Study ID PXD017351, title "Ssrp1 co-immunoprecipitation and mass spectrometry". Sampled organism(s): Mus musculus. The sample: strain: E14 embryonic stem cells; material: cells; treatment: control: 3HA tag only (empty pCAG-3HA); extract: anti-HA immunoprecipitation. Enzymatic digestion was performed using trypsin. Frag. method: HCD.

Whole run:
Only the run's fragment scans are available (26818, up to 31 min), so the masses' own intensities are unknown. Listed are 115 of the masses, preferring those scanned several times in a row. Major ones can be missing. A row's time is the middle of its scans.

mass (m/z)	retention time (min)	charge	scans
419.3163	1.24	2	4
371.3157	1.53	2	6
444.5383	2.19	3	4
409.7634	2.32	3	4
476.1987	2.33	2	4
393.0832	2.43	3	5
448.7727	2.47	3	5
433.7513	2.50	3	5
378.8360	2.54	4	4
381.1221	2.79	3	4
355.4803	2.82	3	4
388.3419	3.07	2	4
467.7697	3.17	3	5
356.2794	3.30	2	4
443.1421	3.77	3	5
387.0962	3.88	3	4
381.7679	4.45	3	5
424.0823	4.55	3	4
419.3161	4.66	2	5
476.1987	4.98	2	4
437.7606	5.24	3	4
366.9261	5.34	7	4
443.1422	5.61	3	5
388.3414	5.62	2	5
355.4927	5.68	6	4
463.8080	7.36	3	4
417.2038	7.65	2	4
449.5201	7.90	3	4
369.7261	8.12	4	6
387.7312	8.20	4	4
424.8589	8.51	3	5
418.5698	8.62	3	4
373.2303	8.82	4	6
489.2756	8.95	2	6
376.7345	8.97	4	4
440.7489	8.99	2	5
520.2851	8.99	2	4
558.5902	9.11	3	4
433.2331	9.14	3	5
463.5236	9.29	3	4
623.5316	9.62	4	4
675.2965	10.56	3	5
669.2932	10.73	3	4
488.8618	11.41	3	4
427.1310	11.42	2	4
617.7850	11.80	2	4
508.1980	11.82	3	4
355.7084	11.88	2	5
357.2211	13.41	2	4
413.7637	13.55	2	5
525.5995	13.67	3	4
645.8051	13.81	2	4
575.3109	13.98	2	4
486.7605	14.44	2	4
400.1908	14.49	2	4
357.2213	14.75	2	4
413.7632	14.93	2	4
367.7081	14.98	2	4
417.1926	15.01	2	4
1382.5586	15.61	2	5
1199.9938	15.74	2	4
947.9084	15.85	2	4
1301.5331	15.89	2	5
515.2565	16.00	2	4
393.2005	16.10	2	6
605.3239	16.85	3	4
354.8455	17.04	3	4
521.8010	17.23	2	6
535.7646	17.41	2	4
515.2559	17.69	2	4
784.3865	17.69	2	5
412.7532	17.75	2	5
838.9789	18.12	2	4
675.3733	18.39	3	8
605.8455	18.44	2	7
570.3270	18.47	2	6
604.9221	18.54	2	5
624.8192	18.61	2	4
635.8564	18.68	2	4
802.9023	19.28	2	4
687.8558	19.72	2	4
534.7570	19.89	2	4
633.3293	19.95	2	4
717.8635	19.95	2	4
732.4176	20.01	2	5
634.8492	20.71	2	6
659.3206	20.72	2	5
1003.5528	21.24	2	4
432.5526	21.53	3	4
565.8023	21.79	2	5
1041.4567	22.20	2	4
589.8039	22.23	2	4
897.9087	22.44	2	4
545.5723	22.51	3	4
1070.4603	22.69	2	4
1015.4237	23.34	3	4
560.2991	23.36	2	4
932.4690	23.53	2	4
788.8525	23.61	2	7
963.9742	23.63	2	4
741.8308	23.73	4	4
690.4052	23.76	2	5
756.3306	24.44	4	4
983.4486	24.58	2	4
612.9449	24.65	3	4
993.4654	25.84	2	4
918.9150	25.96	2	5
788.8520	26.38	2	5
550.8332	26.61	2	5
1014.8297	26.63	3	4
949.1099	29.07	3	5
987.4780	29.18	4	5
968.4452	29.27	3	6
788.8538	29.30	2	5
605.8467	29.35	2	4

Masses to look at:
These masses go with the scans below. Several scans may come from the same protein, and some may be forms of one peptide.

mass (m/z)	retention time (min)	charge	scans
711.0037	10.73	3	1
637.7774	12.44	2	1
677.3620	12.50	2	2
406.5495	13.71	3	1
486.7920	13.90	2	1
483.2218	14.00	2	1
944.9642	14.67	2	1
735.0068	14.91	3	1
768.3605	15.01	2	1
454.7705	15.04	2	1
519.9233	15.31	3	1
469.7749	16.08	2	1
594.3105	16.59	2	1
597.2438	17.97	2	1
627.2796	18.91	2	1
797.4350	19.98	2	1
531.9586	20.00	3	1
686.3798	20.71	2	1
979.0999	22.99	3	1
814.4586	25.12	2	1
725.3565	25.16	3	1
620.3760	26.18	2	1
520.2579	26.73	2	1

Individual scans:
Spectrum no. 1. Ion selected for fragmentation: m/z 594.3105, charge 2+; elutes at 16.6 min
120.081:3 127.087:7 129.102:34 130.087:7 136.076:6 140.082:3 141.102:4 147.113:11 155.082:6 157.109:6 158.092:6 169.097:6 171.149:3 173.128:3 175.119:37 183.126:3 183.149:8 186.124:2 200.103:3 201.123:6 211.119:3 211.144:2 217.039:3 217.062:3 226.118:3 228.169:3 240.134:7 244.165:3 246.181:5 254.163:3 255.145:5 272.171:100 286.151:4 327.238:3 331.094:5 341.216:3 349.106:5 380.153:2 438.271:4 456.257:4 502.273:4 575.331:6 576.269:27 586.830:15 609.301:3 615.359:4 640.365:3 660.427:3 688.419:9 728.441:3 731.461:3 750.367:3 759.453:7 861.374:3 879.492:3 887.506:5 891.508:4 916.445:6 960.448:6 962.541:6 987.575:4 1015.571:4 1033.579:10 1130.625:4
Proposed peptides:
1. KVVAC[+58.0055]ELDPR | 0.90
Annotated peaks: 157.11 (y1-H2O); 158.09 (y1-NH3); 175.12 (y1); 211.14 (b2-NH3); 228.17 (b2); 254.16 (y2-H2O); 255.15 (y2-NH3); 272.17 (y2); 327.24 (b3); 861.37 (y7); 916.45 (b8); 960.45 (y8)

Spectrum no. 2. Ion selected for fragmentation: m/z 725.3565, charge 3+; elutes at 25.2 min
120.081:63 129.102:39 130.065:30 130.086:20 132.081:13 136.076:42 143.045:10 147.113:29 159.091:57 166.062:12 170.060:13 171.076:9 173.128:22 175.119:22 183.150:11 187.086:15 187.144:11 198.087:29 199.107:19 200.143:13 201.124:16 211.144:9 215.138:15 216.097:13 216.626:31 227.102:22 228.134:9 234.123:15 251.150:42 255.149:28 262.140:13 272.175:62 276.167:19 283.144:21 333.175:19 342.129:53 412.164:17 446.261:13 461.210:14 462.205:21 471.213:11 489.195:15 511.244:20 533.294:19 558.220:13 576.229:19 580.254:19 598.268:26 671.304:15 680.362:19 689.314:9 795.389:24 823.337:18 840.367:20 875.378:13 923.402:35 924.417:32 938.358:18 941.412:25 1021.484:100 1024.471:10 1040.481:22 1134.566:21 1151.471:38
Proposed peptides:
1. IHC[+58.0055]SVQNTVIPEDFSIADK | 0.90
Annotated peaks: 120.08 (Imm-F); 129.10 (y1-H2O); 130.09 (y1-NH3); 147.11 (y1); 173.13 (int TV-CO); 183.15 (int IP-CO); 198.09 (int NT-H2O); 199.11 (int PE-CO); 201.12 (int TV); 211.14 (int IP); 216.10 (int NT); 227.10 (int PE); 228.13 (int VQ); 251.15 (b2); 262.14 (y2); 333.18 (y3); 342.13 (int PED); 412.16 (b3); 446.26 (y4); 462.21 (b8-H2O++); 471.21 (b8++); 489.20 (int PEDF); 511.24 (y9++); 533.29 (y5); 576.23 (int PEDFS); 580.25 (b5-H2O); 598.27 (b5); 680.36 (y6); 689.31 (int PEDFSI); 795.39 (y7); 823.34 (b7-NH3); 840.37 (b7); 923.40 (b8-H2O); 941.41 (b8); 1021.48 (y9); 1040.48 (b9); 1134.57 (y10)

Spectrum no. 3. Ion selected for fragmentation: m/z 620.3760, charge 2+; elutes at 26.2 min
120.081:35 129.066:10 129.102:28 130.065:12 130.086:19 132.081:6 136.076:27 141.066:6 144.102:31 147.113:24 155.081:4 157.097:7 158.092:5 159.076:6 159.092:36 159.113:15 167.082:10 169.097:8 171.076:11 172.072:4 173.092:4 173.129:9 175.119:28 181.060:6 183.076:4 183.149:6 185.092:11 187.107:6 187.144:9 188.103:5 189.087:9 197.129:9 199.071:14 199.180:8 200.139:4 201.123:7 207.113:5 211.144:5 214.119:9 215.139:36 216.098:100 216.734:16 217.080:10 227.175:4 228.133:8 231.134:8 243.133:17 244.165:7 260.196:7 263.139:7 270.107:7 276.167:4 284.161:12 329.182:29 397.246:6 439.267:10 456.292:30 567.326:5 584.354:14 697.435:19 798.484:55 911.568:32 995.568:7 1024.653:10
Proposed peptides:
1. TNLLTLQPALR | 0.99
Annotated peaks: 158.09 (y1-NH3); 175.12 (y1); 188.10 (a2); 199.07 (b2-NH3); 216.10 (b2); 329.18 (b3); 439.27 (y4-NH3); 456.29 (y4); 567.33 (y5-NH3); 584.35 (y5); 697.44 (y6); 798.48 (y7); 911.57 (y8); 1024.65 (y9)

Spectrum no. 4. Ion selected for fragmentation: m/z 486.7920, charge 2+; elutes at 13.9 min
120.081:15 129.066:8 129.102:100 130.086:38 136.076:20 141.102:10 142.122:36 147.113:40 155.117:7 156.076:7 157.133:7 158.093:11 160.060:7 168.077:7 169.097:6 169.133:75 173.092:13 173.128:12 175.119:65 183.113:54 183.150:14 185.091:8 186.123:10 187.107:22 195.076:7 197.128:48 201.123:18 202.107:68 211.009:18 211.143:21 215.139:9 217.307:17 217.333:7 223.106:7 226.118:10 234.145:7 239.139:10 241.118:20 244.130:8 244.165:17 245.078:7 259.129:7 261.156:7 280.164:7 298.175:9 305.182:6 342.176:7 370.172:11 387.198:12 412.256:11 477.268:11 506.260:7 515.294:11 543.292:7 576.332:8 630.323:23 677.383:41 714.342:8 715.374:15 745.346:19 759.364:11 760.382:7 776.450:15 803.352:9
Proposed peptides:
1. VPVTVTAASK | 0.99
Annotated peaks: 129.10 (y1-H2O); 130.09 (y1-NH3); 147.11 (y1); 169.13 (a2); 197.13 (b2); 226.12 (int TAA-H2O); 234.15 (y2); 239.14 (y5++); 244.13 (int TAA); 280.16 (int PVT-H2O); 298.18 (int PVT); 305.18 (y3); 477.27 (y5); 576.33 (y6); 677.38 (y7); 776.45 (y8)

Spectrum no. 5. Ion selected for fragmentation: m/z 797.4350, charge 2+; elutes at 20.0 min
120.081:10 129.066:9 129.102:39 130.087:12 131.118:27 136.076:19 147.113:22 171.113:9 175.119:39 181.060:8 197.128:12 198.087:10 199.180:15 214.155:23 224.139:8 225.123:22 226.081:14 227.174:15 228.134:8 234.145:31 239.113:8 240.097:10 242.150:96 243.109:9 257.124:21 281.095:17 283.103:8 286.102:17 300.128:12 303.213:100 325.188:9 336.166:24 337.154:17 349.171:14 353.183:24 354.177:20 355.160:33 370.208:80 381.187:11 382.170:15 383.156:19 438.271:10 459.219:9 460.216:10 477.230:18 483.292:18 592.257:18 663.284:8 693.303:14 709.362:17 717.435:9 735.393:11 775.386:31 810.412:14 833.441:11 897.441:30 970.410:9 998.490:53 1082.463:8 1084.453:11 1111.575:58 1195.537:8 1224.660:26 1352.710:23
Proposed peptides:
1. IQQILTSTGFSDKR | 0.99
Annotated peaks: 120.08 (Imm-F); 175.12 (y1); 199.18 (int IL-CO); 214.16 (a2); 224.14 (b2-H2O); 225.12 (b2-NH3); 227.17 (int IL); 242.15 (b2); 257.12 (int QQ); 303.21 (y2); 353.18 (b3-NH3); 370.21 (b3); 483.29 (b4); 709.36 (y6); 810.41 (y7); 897.44 (y8); 998.49 (y9); 1111.58 (y10); 1224.66 (y11); 1352.71 (y12)

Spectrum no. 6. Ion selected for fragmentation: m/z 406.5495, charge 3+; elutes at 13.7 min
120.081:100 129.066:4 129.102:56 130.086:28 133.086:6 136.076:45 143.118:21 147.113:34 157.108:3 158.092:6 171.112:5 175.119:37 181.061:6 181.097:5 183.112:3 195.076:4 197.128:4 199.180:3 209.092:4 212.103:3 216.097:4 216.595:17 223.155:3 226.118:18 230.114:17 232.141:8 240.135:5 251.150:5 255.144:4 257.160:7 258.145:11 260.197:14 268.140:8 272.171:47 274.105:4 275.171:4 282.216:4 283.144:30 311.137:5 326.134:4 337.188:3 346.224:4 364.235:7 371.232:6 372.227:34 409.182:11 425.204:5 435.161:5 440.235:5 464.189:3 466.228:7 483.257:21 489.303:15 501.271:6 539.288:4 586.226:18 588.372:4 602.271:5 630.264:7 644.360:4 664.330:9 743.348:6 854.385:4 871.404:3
Proposed peptides:
1. SQRPC[+58.0055]VTQIK | 0.90
Annotated peaks: 129.10 (y1-H2O); 130.09 (y1-NH3); 147.11 (y1); 216.10 (b2); 260.20 (y2); 371.23 (y3-NH3); 489.30 (y4); 588.37 (y5); 602.27 (a5); 630.26 (b5)

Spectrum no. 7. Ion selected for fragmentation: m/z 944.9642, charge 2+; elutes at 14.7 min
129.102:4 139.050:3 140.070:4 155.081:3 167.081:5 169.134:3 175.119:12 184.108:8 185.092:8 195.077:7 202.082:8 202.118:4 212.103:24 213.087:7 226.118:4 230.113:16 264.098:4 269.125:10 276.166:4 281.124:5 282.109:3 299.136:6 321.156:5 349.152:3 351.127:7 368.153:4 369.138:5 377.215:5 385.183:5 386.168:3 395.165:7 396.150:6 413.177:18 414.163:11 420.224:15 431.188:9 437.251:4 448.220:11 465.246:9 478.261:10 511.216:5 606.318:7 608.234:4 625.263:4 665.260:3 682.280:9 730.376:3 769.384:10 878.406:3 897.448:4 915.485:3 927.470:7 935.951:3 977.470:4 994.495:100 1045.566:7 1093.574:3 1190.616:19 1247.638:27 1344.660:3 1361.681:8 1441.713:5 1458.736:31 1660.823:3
Proposed peptides:
1. QTSNPNGPVPQYQTTTR | 0.99
Annotated peaks: 155.08 (int GP); 175.12 (y1); 202.08 (int SN); 202.12 (a2); 212.10 (b2-H2O); 213.09 (b2-NH3); 226.12 (int PQ); 230.11 (b2); 269.13 (int PNG); 276.17 (y2); 299.14 (b3-H2O); 377.22 (y3); 413.18 (b4-H2O); 414.16 (b4-NH3); 431.19 (b4); 465.25 (int PNGPV); 478.26 (y4); 511.22 (b5-NH3); 606.32 (y5); 625.26 (b6-NH3); 682.28 (b7-NH3); 769.38 (y6); 878.41 (b9-NH3); 897.45 (y7); 935.95 (precursor-H2O++); 977.47 (y8-NH3); 994.50 (y8); 1190.62 (y10); 1247.64 (y11); 1344.66 (y12-NH3); 1361.68 (y12); 1441.71 (y13-NH3); 1458.74 (y13)

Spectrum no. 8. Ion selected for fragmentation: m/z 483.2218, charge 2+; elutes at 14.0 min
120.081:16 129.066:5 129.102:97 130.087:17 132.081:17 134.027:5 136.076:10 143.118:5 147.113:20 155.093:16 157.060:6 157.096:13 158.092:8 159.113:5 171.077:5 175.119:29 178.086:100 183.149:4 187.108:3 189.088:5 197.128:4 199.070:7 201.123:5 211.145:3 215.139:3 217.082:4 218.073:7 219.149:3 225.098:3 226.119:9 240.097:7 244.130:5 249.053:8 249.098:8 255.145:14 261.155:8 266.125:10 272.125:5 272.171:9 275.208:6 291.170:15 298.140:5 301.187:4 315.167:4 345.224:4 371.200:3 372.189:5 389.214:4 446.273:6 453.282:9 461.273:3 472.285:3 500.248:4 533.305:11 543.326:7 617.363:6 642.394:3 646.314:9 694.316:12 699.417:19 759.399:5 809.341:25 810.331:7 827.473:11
Proposed peptides:
1. GVDC[+58.0055]STGLR | 0.90
Annotated peaks: 129.10 (a2); 157.10 (b2); 158.09 (y1-NH3); 175.12 (y1); 244.13 (a3); 272.13 (b3); 345.22 (y3); 446.27 (y4); 533.31 (y5); 694.32 (y6); 809.34 (y7)

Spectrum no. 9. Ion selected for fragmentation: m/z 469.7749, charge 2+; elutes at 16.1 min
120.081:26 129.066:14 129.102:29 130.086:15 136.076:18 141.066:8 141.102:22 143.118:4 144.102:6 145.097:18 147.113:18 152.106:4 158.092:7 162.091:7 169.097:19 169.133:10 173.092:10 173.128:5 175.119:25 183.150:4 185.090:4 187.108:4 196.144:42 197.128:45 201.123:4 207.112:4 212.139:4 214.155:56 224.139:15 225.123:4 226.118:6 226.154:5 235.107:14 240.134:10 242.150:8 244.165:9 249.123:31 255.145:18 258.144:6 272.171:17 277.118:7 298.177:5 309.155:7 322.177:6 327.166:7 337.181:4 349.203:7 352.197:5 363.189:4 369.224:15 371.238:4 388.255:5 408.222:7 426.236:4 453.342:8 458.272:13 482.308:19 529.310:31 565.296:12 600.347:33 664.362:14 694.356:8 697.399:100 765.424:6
Proposed peptides:
1. QLPAASVPR | 0.99
Annotated peaks: 158.09 (y1-NH3); 175.12 (y1); 214.16 (a2); 224.14 (b2-H2O); 225.12 (b2-NH3); 240.13 (int PAA); 242.15 (b2); 255.15 (y2-NH3); 258.14 (int ASV); 272.17 (y2); 322.18 (b3-NH3); 327.17 (int PAAS); 349.20 (y7++); 371.24 (y3); 426.24 (int PAASV); 458.27 (y4); 529.31 (y5); 600.35 (y6); 697.40 (y7)

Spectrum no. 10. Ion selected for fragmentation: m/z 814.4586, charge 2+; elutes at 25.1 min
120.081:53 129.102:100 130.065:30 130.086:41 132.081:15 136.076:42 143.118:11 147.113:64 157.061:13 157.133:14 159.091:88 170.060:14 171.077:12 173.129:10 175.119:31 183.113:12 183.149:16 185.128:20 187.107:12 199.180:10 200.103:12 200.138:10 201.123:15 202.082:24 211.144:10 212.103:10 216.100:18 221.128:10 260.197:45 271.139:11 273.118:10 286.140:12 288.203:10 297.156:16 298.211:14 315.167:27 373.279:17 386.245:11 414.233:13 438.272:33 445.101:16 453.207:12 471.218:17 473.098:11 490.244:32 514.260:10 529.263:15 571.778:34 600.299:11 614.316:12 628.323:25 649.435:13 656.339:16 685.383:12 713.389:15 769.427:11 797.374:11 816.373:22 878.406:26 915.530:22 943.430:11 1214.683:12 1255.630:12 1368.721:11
Proposed peptides:
1. KADVDAIHEYLLLK | 0.99
Annotated peaks: 129.10 (y1-H2O); 130.09 (y1-NH3); 136.08 (Imm-Y); 147.11 (y1); 183.11 (b2-NH3); 200.14 (b2); 260.20 (y2); 286.14 (int ADV); 297.16 (b3-H2O); 315.17 (b3); 373.28 (y3); 414.23 (b4); 490.24 (b9++); 529.26 (b5); 571.78 (b10++); 600.30 (b6); 628.32 (b11++); 649.44 (y5); 685.38 (a7); 713.39 (b7); 915.53 (y7); 1214.68 (y10); 1255.63 (b11); 1368.72 (b12)

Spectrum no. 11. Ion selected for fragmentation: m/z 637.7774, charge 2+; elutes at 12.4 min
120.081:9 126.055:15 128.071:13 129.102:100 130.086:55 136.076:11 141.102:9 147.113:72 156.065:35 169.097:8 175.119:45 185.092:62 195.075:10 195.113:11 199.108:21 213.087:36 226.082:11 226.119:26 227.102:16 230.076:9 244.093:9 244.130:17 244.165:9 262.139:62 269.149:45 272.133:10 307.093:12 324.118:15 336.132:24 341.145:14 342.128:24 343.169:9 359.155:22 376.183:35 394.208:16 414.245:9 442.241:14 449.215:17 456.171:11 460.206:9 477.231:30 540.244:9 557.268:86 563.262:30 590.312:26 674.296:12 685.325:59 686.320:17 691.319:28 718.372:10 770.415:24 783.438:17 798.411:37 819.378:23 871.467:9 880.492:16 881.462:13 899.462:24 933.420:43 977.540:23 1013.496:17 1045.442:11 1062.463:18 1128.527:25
Proposed peptides:
1. DPENQQNLC[+58.0055]R | 0.90
Annotated peaks: 175.12 (y1); 185.09 (a2); 195.08 (b2-H2O); 213.09 (b2); 324.12 (b3-H2O); 336.13 (y2); 341.15 (int PEN); 342.13 (b3); 449.22 (y3); 456.17 (b4); 563.26 (y4); 674.30 (y5-NH3); 691.32 (y5); 819.38 (y6); 933.42 (y7); 1045.44 (y8-NH3); 1062.46 (y8)

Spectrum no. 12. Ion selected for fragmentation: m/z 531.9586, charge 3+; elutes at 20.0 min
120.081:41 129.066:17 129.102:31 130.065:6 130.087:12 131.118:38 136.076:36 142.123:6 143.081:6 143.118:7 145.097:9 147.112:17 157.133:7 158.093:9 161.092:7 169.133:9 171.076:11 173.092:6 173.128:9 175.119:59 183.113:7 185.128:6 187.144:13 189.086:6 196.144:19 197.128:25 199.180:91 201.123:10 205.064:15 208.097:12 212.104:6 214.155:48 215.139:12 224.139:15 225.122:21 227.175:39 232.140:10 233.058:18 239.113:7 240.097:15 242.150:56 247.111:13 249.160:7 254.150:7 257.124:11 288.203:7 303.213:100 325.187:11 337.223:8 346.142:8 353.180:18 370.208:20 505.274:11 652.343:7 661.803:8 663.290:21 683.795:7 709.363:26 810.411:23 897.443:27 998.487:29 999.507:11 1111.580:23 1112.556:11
Same neutral mass as scan 5, in a different charge state and at about the same time. Recurring here: that scan's b3, y1, y2, y6, y7, y8, y9 and y10.
Proposed peptides:
1. IQQILTSTGFSDKR | 0.99
Annotated peaks: 120.08 (Imm-F); 158.09 (y1-NH3); 161.09 (int TS-CO); 171.08 (int TS-H2O); 175.12 (y1); 187.14 (int LT-CO); 189.09 (int TS); 197.13 (int LT-H2O); 199.18 (int IL-CO); 214.16 (a2); 215.14 (int LT); 224.14 (b2-H2O); 225.12 (b2-NH3); 227.18 (int IL); 242.15 (b2); 257.12 (int QQ); 303.21 (y2); 353.18 (b3-NH3); 370.21 (b3); 505.27 (y4); 652.34 (y5); 709.36 (y6); 810.41 (y7); 897.44 (y8); 998.49 (y9); 1111.58 (y10)

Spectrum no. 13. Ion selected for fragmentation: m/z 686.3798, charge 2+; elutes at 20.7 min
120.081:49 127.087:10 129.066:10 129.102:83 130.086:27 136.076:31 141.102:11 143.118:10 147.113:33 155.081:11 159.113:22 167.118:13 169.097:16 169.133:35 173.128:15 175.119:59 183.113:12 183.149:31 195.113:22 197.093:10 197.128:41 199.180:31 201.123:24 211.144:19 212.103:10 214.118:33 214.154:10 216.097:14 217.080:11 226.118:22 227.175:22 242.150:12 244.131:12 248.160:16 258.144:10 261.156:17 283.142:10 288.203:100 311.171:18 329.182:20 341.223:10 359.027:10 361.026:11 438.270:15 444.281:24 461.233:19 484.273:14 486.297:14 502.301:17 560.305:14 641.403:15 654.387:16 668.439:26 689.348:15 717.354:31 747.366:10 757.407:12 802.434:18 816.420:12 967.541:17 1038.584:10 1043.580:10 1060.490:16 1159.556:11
Proposed peptides:
1. LSQLQLEVAENK | 0.99
Annotated peaks: 129.10 (y1-H2O); 130.09 (y1-NH3); 147.11 (y1); 173.13 (a2); 183.11 (b2-H2O); 201.12 (b2); 244.13 (y2-NH3); 261.16 (y2); 311.17 (b3-H2O); 329.18 (b3); 461.23 (y4); 560.31 (y5); 689.35 (y6); 802.43 (y7); 1043.58 (y9)

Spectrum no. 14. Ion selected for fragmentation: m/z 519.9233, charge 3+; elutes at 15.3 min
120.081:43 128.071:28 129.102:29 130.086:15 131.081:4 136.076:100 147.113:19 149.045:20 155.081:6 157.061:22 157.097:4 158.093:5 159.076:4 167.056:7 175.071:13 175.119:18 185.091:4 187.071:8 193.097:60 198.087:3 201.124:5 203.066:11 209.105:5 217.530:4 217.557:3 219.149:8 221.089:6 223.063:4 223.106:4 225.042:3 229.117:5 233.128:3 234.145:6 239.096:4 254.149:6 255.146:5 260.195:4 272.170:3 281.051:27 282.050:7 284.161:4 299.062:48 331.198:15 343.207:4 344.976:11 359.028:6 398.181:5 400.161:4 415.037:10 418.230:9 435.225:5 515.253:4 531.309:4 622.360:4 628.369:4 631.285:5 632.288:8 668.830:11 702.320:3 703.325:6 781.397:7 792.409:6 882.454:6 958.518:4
Proposed peptides:
1. SDPYHATTGPLSPSK | 0.99
Annotated peaks: 129.10 (y1-H2O); 130.09 (y1-NH3); 136.08 (Imm-Y); 147.11 (y1); 157.10 (y3-H2O++); 175.07 (a2); 203.07 (b2); 234.15 (y2); 331.20 (y3); 398.18 (int PYH); 418.23 (y4); 531.31 (y5); 628.37 (y6); 958.52 (y10)

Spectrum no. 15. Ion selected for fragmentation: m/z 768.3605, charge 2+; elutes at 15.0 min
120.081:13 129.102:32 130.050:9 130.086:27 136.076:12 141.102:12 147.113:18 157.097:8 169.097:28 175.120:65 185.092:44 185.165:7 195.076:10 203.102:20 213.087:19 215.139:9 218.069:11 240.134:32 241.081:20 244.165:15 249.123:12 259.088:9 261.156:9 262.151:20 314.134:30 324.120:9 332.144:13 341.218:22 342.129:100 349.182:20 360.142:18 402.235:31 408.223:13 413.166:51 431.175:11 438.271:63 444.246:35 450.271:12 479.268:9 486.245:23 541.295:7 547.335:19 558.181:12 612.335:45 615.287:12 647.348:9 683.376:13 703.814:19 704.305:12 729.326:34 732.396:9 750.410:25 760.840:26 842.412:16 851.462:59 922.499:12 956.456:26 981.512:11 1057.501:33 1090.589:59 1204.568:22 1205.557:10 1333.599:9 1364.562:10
Proposed peptides:
1. TTEFTNLNEHSSR | 0.99
Annotated peaks: 120.08 (Imm-F); 175.12 (y1); 185.09 (b2-H2O); 203.10 (b2); 262.15 (y2); 314.13 (b3-H2O); 332.14 (b3); 349.18 (y3); 486.25 (y4); 615.29 (y5); 729.33 (y6); 842.41 (y7); 956.46 (y8); 1057.50 (y9); 1204.57 (y10); 1333.60 (y11)

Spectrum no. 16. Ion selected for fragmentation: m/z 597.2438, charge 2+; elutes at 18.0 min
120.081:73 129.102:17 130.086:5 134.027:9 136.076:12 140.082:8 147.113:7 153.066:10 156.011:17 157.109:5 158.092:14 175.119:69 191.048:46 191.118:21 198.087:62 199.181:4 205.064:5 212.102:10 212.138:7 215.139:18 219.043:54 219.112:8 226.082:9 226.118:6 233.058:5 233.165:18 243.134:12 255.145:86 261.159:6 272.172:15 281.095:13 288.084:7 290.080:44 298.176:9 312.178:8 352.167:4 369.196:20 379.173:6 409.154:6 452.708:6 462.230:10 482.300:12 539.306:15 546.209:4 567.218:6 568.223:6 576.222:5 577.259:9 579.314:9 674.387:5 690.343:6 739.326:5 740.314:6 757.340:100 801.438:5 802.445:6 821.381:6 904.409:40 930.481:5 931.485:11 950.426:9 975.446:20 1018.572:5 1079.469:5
Proposed peptides:
1. GC[+58.0055]AFC[+58.0055]GGLGHR | 0.90
Annotated peaks: 120.08 (Imm-F); 157.11 (y1-H2O); 158.09 (y1-NH3); 175.12 (y1); 191.05 (a2); 191.12 (int AF-CO); 205.06 (int C[+58.0055]A-CO); 219.04 (b2); 219.11 (int AF); 233.06 (int C[+58.0055]A); 290.08 (b3); 312.18 (y2); 369.20 (y3); 379.17 (y7++); 452.71 (y8++); 539.31 (y5); 740.31 (y7-NH3); 757.34 (y7); 904.41 (y8); 975.45 (y9)

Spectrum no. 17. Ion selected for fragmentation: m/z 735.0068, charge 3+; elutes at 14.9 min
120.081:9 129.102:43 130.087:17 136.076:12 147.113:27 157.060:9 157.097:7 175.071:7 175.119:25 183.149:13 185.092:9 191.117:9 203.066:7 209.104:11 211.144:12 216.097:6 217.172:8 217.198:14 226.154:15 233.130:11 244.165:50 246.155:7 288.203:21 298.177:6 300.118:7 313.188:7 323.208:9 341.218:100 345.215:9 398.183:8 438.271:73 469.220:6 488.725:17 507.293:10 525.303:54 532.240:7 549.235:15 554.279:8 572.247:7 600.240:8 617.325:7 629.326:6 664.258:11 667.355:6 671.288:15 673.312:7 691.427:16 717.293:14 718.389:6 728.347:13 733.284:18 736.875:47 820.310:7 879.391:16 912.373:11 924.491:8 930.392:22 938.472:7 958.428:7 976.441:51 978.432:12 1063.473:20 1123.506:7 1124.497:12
Against scan 14, this peptide measures about 645.25 Da heavier. Shared peaks include scan 14's b2 and y1. Shifted by that mass: scan 14's y2 to 879.39 (y8 here), y3 to 976.44 (y9 here), y4 to 1063.47 (y10 here).
Proposed peptides:
1. SDPYHATTGPLSPSKDC[+58.0055]GSPK | 0.90
Annotated peaks: 129.10 (y1-H2O); 130.09 (y1-NH3); 136.08 (Imm-Y); 147.11 (y1); 157.10 (y3-H2O++); 175.07 (a2); 203.07 (b2); 226.15 (y2-H2O); 244.17 (y2); 298.18 (int PLS); 300.12 (b3); 313.19 (y3-H2O); 398.18 (int PYH); 469.22 (int PYHA); 488.73 (y9++); 532.24 (y10++); 549.24 (y5); 572.25 (a5); 600.24 (b5); 664.26 (y6); 879.39 (y8); 930.39 (b9); 958.43 (y9-H2O); 976.44 (y9); 1063.47 (y10)

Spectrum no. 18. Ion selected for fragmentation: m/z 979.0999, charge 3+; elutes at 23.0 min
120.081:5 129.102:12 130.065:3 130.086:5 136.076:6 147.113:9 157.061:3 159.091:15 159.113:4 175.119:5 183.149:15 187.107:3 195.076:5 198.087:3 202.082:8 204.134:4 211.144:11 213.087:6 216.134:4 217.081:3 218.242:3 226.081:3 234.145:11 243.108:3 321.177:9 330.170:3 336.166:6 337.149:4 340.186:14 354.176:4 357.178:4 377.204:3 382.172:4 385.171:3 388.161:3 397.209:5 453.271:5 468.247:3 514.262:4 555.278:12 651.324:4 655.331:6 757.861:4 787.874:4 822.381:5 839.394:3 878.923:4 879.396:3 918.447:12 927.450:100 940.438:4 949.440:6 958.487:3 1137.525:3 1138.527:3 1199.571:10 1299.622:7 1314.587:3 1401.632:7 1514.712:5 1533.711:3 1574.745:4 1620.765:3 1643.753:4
Proposed peptides:
1. DLC[+58.0055]RDEC[+58.0055]EVLENVLC[+58.0055]QTEYIFAR | 0.90
Annotated peaks: 120.08 (Imm-F); 136.08 (Imm-Y); 175.12 (y1); 514.26 (y8++); 757.86 (y12++); 822.38 (y13++); 878.92 (y14++); 1514.71 (y12); 1643.75 (y13)

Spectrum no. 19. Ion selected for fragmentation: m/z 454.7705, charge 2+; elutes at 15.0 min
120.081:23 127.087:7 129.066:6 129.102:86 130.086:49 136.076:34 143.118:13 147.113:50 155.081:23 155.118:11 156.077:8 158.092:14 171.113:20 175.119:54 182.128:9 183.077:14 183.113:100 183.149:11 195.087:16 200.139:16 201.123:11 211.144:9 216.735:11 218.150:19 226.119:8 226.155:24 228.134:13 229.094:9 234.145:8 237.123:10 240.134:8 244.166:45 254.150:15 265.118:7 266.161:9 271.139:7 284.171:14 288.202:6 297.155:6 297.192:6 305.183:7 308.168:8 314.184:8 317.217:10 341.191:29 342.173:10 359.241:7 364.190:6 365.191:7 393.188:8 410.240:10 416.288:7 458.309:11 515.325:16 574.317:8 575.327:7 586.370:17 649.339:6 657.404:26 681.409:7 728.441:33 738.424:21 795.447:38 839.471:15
Proposed peptides:
1. LGGNLIGHK | 0.99
Annotated peaks: 129.10 (y1-H2O); 130.09 (y1-NH3); 143.12 (a2); 147.11 (y1); 171.11 (b2); 200.14 (a3); 228.13 (b3); 229.09 (int GGN); 266.16 (y2-H2O); 284.17 (y2); 341.19 (y3); 681.41 (y6); 738.42 (y7); 795.45 (y8)

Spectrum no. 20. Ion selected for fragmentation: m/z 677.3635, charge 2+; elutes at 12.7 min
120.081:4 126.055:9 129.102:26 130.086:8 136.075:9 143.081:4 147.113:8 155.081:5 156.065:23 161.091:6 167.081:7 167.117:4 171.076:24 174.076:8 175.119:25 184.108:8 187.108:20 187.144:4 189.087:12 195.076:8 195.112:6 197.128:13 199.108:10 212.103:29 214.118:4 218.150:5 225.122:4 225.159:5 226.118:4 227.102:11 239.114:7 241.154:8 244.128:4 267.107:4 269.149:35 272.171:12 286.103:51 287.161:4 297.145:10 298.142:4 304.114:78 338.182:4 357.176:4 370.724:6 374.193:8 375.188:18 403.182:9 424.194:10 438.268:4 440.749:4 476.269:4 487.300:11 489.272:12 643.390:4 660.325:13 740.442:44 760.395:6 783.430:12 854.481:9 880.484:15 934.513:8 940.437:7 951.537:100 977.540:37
Proposed peptides:
1. STDVPNPGVSKPR | 0.99
Annotated peaks: 155.08 (int PG); 161.09 (a2); 171.08 (b2-H2O); 175.12 (y1); 184.11 (int PN-CO); 187.11 (int VS); 189.09 (b2); 197.13 (int VP); 212.10 (int PN); 226.12 (int GVS-H2O); 244.13 (int GVS); 272.17 (y2); 286.10 (b3-H2O); 304.11 (b3); 370.72 (y7++); 375.19 (a4); 403.18 (b4); 476.27 (y9++); 487.30 (y4); 643.39 (y6); 740.44 (y7); 854.48 (y8); 934.51 (y9-NH3); 951.54 (y9)

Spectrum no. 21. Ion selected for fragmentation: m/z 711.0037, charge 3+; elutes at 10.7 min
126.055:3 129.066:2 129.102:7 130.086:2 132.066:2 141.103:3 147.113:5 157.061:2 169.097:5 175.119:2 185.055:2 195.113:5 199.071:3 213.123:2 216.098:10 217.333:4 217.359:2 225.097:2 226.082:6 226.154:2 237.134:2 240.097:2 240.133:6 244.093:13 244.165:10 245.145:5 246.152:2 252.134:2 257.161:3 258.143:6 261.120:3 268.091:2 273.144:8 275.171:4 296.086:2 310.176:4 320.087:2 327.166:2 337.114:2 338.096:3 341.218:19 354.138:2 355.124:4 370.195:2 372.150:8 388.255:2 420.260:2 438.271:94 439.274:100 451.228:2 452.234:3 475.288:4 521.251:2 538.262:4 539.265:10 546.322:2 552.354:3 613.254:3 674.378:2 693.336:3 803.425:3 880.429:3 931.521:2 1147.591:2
Proposed peptides:
1. NEQPAASGNDSEKEQASLQK | 0.99
Annotated peaks: 129.10 (y1-H2O); 130.09 (y1-NH3); 147.11 (y1); 216.10 (a2); 226.08 (b2-H2O); 244.09 (b2); 257.16 (y2-H2O); 258.14 (y2-NH3); 275.17 (y2); 354.14 (b3-H2O); 355.12 (b3-NH3); 372.15 (b3); 388.26 (y3); 475.29 (y4); 546.32 (y5); 674.38 (y6); 803.43 (y7); 880.43 (y17++); 931.52 (y8); 1147.59 (y10)

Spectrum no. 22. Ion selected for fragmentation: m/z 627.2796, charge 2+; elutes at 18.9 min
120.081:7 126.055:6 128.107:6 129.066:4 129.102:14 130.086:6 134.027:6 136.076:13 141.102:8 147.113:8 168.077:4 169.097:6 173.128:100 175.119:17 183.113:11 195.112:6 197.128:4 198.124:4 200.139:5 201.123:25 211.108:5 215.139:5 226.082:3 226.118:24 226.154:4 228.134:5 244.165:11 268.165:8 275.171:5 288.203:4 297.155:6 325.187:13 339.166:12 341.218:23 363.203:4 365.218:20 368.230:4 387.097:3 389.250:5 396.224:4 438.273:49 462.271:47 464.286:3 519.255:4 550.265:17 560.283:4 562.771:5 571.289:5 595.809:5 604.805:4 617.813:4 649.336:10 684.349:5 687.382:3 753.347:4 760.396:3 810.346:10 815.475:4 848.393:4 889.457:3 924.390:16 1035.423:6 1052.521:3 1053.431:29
Proposed peptides:
1. TVENC[+58.0055]VC[+58.0055]TLR | 0.90
Annotated peaks: 173.13 (a2); 175.12 (y1); 183.11 (b2-H2O); 201.12 (b2); 288.20 (y2); 389.25 (y3); 550.27 (y4); 649.34 (y5); 810.35 (y6); 924.39 (y7); 1035.42 (y8-H2O); 1053.43 (y8)

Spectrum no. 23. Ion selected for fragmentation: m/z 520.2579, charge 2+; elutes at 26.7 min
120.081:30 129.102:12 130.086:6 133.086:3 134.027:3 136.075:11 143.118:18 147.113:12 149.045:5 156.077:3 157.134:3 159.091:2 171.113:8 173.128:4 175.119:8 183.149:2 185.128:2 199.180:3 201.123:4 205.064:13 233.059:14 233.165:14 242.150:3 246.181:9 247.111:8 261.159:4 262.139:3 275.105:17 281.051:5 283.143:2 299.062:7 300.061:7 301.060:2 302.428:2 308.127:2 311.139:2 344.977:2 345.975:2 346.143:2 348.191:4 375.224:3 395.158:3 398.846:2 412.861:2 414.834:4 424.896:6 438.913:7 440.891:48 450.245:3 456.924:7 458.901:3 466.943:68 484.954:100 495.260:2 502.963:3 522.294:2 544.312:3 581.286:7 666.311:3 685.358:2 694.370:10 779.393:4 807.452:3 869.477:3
Proposed peptides:
1. C[+58.0055]AILMFQR | 0.90
Annotated peaks: 120.08 (Imm-F); 134.03 (a1); 175.12 (y1); 205.06 (a2); 233.06 (b2); 346.14 (b3); 450.25 (y3); 581.29 (y4); 694.37 (y5); 807.45 (y6)

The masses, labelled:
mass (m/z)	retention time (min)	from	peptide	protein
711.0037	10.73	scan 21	NEQPAASGNDSEKEQASLQK	Aurka
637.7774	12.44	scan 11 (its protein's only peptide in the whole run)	DPENQQNLC[+58.0055]R	Apobec3 (rests on one peptide)
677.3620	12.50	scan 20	STDVPNPGVSKPR	Pkp4
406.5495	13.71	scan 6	SQRPC[+58.0055]VTQIK	Klf5
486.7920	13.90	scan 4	VPVTVTAASK	Ccnb1
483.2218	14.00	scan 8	GVDC[+58.0055]STGLR	Kifc3
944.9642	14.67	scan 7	QTSNPNGPVPQYQTTTR	Pkp4
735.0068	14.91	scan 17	SDPYHATTGPLSPSKDC[+58.0055]GSPK	Gja1
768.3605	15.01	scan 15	TTEFTNLNEHSSR	Kifc3
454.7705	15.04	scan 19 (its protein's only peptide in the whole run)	LGGNLIGHK	Zbtb43 (rests on one peptide)
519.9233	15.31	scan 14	SDPYHATTGPLSPSK	Gja1
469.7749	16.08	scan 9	QLPAASVPR	Aurka
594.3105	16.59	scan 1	KVVAC[+58.0055]ELDPR	Dimt1
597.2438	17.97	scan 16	GC[+58.0055]AFC[+58.0055]GGLGHR	Ddx41
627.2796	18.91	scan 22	TVENC[+58.0055]VC[+58.0055]TLR	Pkp4
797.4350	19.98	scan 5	IQQILTSTGFSDKR	Dimt1
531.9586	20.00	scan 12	IQQILTSTGFSDKR	Dimt1
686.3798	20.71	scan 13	LSQLQLEVAENK	Kifc3
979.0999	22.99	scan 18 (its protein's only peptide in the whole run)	DLC[+58.0055]RDEC[+58.0055]EVLENVLC[+58.0055]QTEYIFAR	Ror1 (rests on one peptide)
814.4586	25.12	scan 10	KADVDAIHEYLLLK	Ddx41
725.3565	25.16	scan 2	IHC[+58.0055]SVQNTVIPEDFSIADK	Dimt1
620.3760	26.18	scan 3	TNLLTLQPALR	Kifc3
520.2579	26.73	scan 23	C[+58.0055]AILMFQR	Dimt1

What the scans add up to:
- Scans 1, 2, 5, 12 and 23: 4 peptides of Dimethyladenosine transferase (Dimt1, Q9D0D4). These scans cover residues 80-89, 150-157 and 257-289 of its 313 residues.
- Scans 3, 8, 13 and 15: 4 peptides of Kinesin-like protein KIFC3 (Kifc3, O35231). These scans cover residues 182-193, 364-374, 632-644 and 655-663 of its 824 residues.
- Scans 7, 20 and 22: 3 peptides of Plakophilin-4 (Pkp4, Q68FH0). These scans cover residues 92-104, 294-310 and 737-746 of its 1190 residues.
- Scans 9 and 21: 2 peptides of Aurora kinase A (Aurka, P97477). These scans cover residues 72-80 and 91-110 of its 395 residues.
- Scans 10 and 16: 2 peptides of Probable ATP-dependent RNA helicase DDX41 (Ddx41, Q91VN6). These scans cover residues 442-455 and 581-591 of its 622 residues.
- Scans 14 and 17: 2 peptides of Gap junction alpha-1 protein (Gja1, P23242). These scans cover residues 244-264 of its 382 residues.